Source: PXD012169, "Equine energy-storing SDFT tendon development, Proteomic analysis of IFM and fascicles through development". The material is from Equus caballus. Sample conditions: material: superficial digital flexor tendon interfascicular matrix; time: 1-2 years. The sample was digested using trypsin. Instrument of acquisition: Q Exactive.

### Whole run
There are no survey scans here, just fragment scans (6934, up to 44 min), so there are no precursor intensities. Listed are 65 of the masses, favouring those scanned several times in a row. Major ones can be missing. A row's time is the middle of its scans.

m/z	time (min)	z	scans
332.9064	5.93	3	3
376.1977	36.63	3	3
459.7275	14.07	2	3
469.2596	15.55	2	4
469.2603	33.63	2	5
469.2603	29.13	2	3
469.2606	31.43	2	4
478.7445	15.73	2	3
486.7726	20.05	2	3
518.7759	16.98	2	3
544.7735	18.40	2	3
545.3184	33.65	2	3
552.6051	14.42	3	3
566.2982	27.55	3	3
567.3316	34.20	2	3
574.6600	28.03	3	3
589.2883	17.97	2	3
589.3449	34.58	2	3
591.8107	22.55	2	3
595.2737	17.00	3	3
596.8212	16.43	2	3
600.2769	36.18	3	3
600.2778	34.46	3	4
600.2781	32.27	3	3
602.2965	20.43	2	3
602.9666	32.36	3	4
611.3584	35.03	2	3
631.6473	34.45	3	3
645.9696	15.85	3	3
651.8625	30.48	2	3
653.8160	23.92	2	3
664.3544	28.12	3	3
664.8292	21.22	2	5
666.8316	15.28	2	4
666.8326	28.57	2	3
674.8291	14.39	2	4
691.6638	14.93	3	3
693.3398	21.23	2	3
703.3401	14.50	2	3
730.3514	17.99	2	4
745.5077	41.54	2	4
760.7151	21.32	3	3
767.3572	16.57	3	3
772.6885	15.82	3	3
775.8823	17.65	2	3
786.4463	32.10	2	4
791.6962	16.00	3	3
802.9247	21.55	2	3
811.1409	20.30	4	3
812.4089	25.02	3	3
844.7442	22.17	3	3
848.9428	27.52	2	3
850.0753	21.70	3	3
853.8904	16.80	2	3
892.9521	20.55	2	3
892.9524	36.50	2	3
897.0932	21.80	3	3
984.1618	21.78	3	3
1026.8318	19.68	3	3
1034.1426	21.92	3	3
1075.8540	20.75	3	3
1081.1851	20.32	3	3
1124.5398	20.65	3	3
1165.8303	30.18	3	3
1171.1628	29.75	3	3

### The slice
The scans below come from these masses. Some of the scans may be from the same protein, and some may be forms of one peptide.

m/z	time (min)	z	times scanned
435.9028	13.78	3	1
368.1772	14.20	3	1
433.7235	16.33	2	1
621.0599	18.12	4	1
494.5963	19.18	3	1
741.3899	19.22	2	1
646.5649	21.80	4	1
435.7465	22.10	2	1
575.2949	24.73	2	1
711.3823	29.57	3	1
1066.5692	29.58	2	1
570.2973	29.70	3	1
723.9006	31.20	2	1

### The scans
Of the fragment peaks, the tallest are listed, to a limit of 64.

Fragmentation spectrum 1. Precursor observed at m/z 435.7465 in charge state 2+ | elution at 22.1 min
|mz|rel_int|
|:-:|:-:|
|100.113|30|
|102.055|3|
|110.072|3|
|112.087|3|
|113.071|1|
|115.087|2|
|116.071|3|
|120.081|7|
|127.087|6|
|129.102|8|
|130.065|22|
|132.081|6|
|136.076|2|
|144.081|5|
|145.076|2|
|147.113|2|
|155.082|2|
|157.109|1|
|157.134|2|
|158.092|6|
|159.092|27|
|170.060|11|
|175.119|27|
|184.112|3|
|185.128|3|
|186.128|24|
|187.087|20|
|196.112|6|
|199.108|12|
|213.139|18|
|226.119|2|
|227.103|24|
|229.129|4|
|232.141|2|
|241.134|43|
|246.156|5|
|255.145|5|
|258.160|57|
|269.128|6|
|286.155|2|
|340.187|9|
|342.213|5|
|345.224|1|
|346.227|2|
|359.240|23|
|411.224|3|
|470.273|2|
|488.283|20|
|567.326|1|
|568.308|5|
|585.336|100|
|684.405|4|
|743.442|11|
Explained peaks:
  175.119 y1+
  246.156 y2+
  359.240 y3+
  488.283 y4+
  585.336 y5+
  684.405 y6+
  286.155 b2+
  157.109 y1-H2O+
  158.092 y1-NH3+
  229.129 y2-NH3+
  342.213 y3-NH3+
  470.273 y4-H2O+
  567.326 y5-H2O+
  568.308 y5-NH3+
  258.160 a2+
  157.134 int. LA-CO
  185.128 int. LA
  199.108 int. PE-CO
  227.103 int. PE
  340.187 int. PEL
  411.224 int. PELA
  102.055 imm E
  112.087 imm R-NH3
  159.092 imm W
Proposed sequence: WVPELAR
Chance of being right: 0.99
Alternative assignments: n/a

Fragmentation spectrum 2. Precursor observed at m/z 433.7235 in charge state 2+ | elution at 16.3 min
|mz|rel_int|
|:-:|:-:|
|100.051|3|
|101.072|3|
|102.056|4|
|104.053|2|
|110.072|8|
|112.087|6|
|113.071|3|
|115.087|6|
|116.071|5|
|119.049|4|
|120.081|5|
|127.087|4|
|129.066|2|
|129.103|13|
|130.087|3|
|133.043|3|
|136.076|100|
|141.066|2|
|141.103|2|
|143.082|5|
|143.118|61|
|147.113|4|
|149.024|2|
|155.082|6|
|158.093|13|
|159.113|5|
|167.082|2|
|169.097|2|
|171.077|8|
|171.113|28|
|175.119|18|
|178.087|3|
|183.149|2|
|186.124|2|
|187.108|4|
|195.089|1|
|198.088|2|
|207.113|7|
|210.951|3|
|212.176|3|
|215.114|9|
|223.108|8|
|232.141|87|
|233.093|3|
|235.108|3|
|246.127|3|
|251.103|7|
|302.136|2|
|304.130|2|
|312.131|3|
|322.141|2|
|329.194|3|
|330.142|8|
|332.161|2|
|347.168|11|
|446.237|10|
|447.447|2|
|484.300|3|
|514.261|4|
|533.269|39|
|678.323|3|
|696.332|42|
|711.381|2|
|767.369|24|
Explained peaks:
  175.119 y1+
  232.141 y2+
  347.168 y3+
  446.237 y4+
  533.269 y5+
  696.332 y6+
  767.369 y7+
  171.113 b2+
  158.093 y1-NH3+
  215.114 y2-NH3+
  330.142 y3-NH3+
  678.323 y6-H2O+
  143.118 a2+
  159.113 int. SV-CO
  169.097 int. SV-H2O
  187.108 int. SV
  207.113 int. AY-CO
  223.108 int. YS-CO
  233.093 int. YS-H2O
  235.108 int. AY
  251.103 int. YS
  302.136 int. SVD
  304.130 int. AYS-H2O
  322.141 int. AYS
  112.087 imm R-NH3
  136.076 imm Y
Proposed sequence: VAYSVDGR
Chance of being right: 0.99
Alternative assignments: n/a

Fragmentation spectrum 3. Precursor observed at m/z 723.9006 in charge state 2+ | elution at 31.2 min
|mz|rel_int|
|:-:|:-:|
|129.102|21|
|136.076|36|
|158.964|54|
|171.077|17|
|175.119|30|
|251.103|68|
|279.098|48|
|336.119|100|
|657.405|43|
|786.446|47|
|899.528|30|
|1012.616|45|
Explained peaks:
  175.119 y1+
  657.405 y7+
  786.446 y8+
  899.528 y9+
  1012.616 y10+
  279.098 b2+
  336.119 b3+
  251.103 a2+
  136.076 imm Y
Proposed sequence: DYGVLLEGAGLALR
Chance of being right: 0.99
Alternative assignments: n/a

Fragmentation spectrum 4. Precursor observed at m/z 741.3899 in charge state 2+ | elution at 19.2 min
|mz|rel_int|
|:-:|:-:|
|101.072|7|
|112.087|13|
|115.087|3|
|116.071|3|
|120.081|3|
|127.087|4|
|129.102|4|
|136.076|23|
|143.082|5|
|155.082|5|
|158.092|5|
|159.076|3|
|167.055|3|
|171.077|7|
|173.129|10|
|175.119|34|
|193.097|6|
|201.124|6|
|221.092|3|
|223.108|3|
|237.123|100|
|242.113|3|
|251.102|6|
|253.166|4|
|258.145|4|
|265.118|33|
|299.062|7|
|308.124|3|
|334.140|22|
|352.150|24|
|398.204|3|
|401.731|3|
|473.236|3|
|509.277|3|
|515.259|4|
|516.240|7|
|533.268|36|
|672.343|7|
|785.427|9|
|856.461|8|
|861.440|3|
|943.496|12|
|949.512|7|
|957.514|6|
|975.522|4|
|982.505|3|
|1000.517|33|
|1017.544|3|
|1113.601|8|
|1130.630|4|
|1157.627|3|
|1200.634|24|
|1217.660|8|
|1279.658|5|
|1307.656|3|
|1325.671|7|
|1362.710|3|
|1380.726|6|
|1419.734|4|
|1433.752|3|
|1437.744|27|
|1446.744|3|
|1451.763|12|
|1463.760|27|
Explained peaks:
  175.119 y1+
  533.268 y5+
  401.731 y7++
  1017.544 y10+
  509.277 y10++
  1130.630 y11+
  1217.660 y12+
  1380.726 y13+
  265.118 b2+
  352.150 b3+
  949.512 b9+
  1307.656 b13+
  158.092 y1-NH3+
  515.259 y5-H2O+
  516.240 y5-NH3+
  672.343 y6-NH3+
  785.427 y7-NH3+
  856.461 y8-NH3+
  943.496 y9-NH3+
  1000.517 y10-NH3+
  1113.601 y11-NH3+
  1200.634 y12-NH3+
  1362.710 y13-H2O+
  334.140 b3-H2O+
  237.123 a2+
  1279.658 a13+
  159.076 int. SA
  173.129 int. SL-CO
  201.124 int. SL
  223.108 int. YS-CO
  251.102 int. YS
  258.145 int. SLG
  112.087 imm R-NH3
  136.076 imm Y
Proposed sequence: TYSLGSALRPSSSR
Chance of being right: 0.99
Alternative assignments: n/a

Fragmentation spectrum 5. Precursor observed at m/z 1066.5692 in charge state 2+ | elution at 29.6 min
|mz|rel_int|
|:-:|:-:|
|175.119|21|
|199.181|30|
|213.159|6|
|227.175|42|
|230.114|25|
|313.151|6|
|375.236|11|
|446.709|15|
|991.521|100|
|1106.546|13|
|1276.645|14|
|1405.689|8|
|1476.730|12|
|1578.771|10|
Explained peaks:
  175.119 y1+
  375.236 y3+
  991.521 y8+
  1106.546 y9+
  1276.645 y11+
  1405.689 y12+
  1476.730 y13+
  227.175 b2+
  199.181 a2+
  213.159 int. LV
  230.114 int. TQ
Proposed sequence: LLVTQTAEGLDPENYLSIR
Chance of being right: 0.90
Alternative assignments: n/a

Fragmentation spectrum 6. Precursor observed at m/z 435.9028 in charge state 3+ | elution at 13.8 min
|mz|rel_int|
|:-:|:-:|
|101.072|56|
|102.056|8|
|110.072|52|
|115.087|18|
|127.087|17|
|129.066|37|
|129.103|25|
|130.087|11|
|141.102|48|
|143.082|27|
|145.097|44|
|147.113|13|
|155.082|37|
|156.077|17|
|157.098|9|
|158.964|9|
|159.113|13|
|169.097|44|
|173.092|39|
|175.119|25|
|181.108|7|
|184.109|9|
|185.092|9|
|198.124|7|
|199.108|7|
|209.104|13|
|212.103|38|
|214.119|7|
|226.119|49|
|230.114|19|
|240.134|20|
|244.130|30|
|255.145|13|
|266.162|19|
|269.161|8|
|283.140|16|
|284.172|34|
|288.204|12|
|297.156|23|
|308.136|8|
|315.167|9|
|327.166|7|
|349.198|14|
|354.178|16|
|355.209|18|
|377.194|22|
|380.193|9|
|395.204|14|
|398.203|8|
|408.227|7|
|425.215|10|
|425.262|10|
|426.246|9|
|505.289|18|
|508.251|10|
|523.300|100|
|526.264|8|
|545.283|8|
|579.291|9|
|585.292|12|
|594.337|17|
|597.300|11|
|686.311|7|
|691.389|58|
Explained peaks:
  147.113 y1+
  284.172 y2+
  355.209 y3+
  426.246 y4+
  523.300 y5+
  594.337 y6+
  691.389 y7+
  129.066 b2+
  230.114 b3+
  129.103 y1-H2O+
  130.087 y1-NH3+
  266.162 y2-H2O+
  212.103 b3-H2O+
  283.140 b4-H2O+
  354.178 b5-H2O+
  425.215 b6-H2O+
  526.264 b7-H2O+
  597.300 b8-H2O+
  101.072 a2+
  214.119 int. AAA
  226.119 int. ATA-H2O
  240.134 int. APA
  244.130 int. ATA
  315.167 int. ATAA
  377.194 int. PAAH
  408.227 int. PAPAA
  545.283 int. PAPAAH
  110.072 imm H
Proposed sequence: GATAAATAPAPAAHK
Chance of being right: 0.99
Alternative assignments: n/a

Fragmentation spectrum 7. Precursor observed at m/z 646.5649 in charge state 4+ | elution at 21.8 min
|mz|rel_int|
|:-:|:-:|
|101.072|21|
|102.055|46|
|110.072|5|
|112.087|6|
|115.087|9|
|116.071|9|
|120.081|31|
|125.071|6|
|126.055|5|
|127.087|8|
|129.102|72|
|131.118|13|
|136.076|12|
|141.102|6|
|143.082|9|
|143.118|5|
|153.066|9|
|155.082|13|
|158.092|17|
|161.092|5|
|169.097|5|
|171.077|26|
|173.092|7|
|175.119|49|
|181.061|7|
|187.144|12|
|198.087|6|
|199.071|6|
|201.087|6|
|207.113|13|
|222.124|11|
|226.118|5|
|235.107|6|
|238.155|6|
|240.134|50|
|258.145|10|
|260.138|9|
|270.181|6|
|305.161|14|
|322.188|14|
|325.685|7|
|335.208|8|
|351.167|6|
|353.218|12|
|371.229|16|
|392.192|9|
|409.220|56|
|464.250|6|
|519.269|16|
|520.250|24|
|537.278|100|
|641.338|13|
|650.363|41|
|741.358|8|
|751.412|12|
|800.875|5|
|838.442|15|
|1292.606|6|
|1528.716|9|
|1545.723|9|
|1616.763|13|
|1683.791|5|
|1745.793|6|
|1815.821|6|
Explained peaks:
  175.119 y1+
  322.188 y2+
  409.220 y3+
  537.278 y4+
  650.363 y5+
  325.685 y5++
  751.412 y6+
  838.442 y7+
  258.145 b2+
  371.229 b3+
  1545.723 b12+
  1616.763 b13+
  1745.793 b14+
  158.092 y1-NH3+
  305.161 y2-NH3+
  392.192 y3-NH3+
  519.269 y4-H2O+
  520.250 y4-NH3+
  260.138 y4-H2O++
  240.134 b2-H2O+
  353.218 b3-H2O+
  1815.821 b15-NH3+
  102.055 a1+
  173.092 int. EA-CO
  201.087 int. EA
  207.113 int. SF-CO
  235.107 int. SF
  101.072 imm Q
  112.087 imm R-NH3
  120.081 imm F
Proposed sequence: EKLQEEM(+15.99)VQREEAESTLQSFR
Chance of being right: 0.99
Alternative assignments: n/a

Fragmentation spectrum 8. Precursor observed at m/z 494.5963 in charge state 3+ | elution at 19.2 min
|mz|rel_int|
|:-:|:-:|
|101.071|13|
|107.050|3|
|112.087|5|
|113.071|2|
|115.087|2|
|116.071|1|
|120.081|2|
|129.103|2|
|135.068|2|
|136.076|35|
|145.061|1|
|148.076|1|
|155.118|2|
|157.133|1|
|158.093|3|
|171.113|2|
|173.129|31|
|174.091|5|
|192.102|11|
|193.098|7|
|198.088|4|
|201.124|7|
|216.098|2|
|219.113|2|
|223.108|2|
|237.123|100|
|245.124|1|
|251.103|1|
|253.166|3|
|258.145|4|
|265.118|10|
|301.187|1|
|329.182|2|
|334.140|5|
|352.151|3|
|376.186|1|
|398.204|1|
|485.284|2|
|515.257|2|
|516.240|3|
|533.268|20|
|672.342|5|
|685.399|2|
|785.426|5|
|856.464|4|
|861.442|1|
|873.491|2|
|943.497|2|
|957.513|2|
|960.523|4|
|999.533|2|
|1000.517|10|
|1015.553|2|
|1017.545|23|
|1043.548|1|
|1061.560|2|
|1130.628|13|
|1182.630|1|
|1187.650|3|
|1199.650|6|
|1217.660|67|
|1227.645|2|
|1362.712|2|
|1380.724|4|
The same neutral mass as scan 4, in a different charge state and at about the same time. The peaks in common include that scan's b2+, b3+, y5+, y10+, y11+, y12+ and y13+.
Explained peaks:
  533.268 y5+
  873.491 y8+
  960.523 y9+
  1017.545 y10+
  1130.628 y11+
  1217.660 y12+
  1380.724 y13+
  265.118 b2+
  352.151 b3+
  158.093 y1-NH3+
  245.124 y2-NH3+
  515.257 y5-H2O+
  516.240 y5-NH3+
  672.342 y6-NH3+
  785.426 y7-NH3+
  856.464 y8-NH3+
  943.497 y9-NH3+
  999.533 y10-H2O+
  1000.517 y10-NH3+
  1199.650 y12-H2O+
  1362.712 y13-H2O+
  334.140 b3-H2O+
  237.123 a2+
  145.061 int. GS
  171.113 int. LG
  173.129 int. SL-CO
  198.088 int. GSA-H2O
  201.124 int. SL
  216.098 int. GSA
  223.108 int. YS-CO
  251.103 int. YS
  258.145 int. SLG
  329.182 int. LGSA
  112.087 imm R-NH3
  136.076 imm Y
Proposed sequence: TYSLGSALRPSSSR
Chance of being right: 0.99
Alternative assignments: n/a

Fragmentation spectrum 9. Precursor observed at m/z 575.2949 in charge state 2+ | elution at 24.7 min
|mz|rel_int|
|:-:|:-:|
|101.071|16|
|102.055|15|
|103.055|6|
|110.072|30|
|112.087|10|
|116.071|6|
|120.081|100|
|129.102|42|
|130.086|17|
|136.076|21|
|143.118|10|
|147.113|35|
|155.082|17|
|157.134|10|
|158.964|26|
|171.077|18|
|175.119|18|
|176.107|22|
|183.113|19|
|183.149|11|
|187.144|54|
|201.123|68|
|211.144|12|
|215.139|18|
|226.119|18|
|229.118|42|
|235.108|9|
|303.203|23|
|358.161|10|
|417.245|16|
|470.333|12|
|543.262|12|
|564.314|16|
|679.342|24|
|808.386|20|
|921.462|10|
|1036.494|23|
Explained peaks:
  147.113 y1+
  303.203 y3+
  417.245 y4+
  564.314 y5+
  679.342 y6+
  808.386 y7+
  921.462 y8+
  1036.494 y9+
  229.118 b2+
  129.102 y1-H2O+
  130.086 y1-NH3+
  201.123 a2+
  358.161 int. DLE
  102.055 imm E
  120.081 imm F
Proposed sequence: IDLEDFNGVK
Chance of being right: 0.99
Alternative assignments: n/a

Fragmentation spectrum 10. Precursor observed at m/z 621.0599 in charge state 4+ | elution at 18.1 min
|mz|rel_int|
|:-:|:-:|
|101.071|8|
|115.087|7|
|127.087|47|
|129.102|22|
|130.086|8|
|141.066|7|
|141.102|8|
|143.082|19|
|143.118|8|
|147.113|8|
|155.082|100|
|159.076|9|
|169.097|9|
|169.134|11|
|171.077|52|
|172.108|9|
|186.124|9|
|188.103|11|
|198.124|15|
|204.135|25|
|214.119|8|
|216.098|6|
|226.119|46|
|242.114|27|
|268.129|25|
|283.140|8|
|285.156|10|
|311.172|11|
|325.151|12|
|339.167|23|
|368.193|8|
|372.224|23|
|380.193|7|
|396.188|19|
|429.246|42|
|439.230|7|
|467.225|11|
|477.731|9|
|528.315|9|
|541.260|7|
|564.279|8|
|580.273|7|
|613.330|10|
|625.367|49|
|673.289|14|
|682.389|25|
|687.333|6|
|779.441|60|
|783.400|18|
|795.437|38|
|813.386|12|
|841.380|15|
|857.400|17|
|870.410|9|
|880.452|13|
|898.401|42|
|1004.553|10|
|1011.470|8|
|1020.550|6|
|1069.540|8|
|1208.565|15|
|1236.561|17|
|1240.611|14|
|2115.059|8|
Explained peaks: none made
Proposed sequence: unknown

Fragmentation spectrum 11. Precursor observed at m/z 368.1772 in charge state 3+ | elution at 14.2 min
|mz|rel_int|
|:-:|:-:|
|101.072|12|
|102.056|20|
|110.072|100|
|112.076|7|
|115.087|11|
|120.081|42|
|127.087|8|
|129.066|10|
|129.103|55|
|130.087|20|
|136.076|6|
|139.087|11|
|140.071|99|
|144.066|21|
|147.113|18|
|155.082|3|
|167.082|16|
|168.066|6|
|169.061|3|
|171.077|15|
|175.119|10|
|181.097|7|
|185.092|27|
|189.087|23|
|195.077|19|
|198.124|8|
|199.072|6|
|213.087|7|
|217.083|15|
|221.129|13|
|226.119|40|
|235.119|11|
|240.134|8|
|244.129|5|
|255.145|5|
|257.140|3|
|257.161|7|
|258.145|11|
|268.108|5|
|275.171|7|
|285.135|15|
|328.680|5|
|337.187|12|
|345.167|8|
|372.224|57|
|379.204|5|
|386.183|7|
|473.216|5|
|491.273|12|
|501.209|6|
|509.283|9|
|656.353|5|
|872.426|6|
Explained peaks:
  147.113 y1+
  275.171 y2+
  372.224 y3+
  509.283 y4+
  255.145 y4++
  656.353 y5+
  328.680 y5++
  379.204 y6++
  872.426 y7+
  129.103 y1-H2O+
  130.087 y1-NH3+
  257.161 y2-H2O+
  258.145 y2-NH3+
  491.273 y4-H2O+
  213.087 b2-H2O+
  102.056 a1+
  386.183 int. TFH
  501.209 int. DTFH
  101.072 imm Q
  110.072 imm H
  120.081 imm F
Proposed sequence: ETDTFHPQK
Chance of being right: 0.99
Alternative assignments: n/a

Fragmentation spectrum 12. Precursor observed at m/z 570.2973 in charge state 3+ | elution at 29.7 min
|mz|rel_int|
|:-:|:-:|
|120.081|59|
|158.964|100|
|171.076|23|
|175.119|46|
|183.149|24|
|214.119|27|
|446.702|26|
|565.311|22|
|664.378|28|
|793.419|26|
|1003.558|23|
Explained peaks:
  175.119 y1+
  565.311 y4+
  664.378 y5+
  793.419 y6+
  1003.558 y8+
  214.119 b2+
  120.081 imm F
Proposed sequence: VNMFDVPLEVQYVR
Chance of being right: 0.90
Alternative assignments: n/a

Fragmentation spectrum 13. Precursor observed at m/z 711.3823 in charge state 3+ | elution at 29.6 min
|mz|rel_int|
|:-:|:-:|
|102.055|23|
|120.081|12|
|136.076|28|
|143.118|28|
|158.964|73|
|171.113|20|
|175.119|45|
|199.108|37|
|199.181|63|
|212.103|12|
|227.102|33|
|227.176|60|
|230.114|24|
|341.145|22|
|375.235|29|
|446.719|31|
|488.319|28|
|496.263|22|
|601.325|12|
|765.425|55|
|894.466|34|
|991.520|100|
The same neutral mass as scan 5, in a different charge state and at about the same time. Recurring here: that scan's b2+, y1+, y3+ and y8+.
Explained peaks:
  175.119 y1+
  375.235 y3+
  488.319 y4+
  765.425 y6+
  894.466 y7+
  991.520 y8+
  496.263 y8++
  227.176 b2+
  199.181 a2+
  143.118 int. GL-CO
  171.113 int. GL
  199.108 int. PE-CO
  212.103 int. TQ-H2O
  227.102 int. PE
  230.114 int. TQ
  341.145 int. PEN
  102.055 imm E
  136.076 imm Y
Proposed sequence: LLVTQTAEGLDPENYLSIR
Chance of being right: 0.90
Alternative assignments: n/a

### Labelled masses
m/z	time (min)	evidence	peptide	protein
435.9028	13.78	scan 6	GATAAATAPAPAAHK	H1-10
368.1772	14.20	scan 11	ETDTFHPQK	NID1
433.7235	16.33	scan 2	VAYSVDGR	MFGE8
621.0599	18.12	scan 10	unlabelled	-
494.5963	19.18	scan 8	TYSLGSALRPSSSR	VIM
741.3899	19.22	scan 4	TYSLGSALRPSSSR	VIM
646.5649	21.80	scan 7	EKLQEEM(+15.99)VQREEAESTLQSFR	VIM
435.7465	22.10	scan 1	WVPELAR	MFGE8
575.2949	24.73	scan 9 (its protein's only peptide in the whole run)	IDLEDFNGVK	FGL2 (rests on one peptide)
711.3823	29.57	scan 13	LLVTQTAEGLDPENYLSIR	NID2
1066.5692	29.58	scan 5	LLVTQTAEGLDPENYLSIR	NID2
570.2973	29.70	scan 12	VNMFDVPLEVQYVR	MFGE8
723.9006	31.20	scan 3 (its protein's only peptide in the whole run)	DYGVLLEGAGLALR	PRDX3 (rests on one peptide)

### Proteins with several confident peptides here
- Scans 1, 2 and 12: 3 peptides of Milk fat globule EGF and factor V/VIII domain containing (MFGE8, F7B0S3). These scans cover residues 215-221, 274-281 and 308-321 of its 503 residues.
- Scans 4, 7 and 8: 2 peptides of Vimentin (VIM, F7B5C4). These scans cover residues 37-50 and 187-207 of its 471 residues.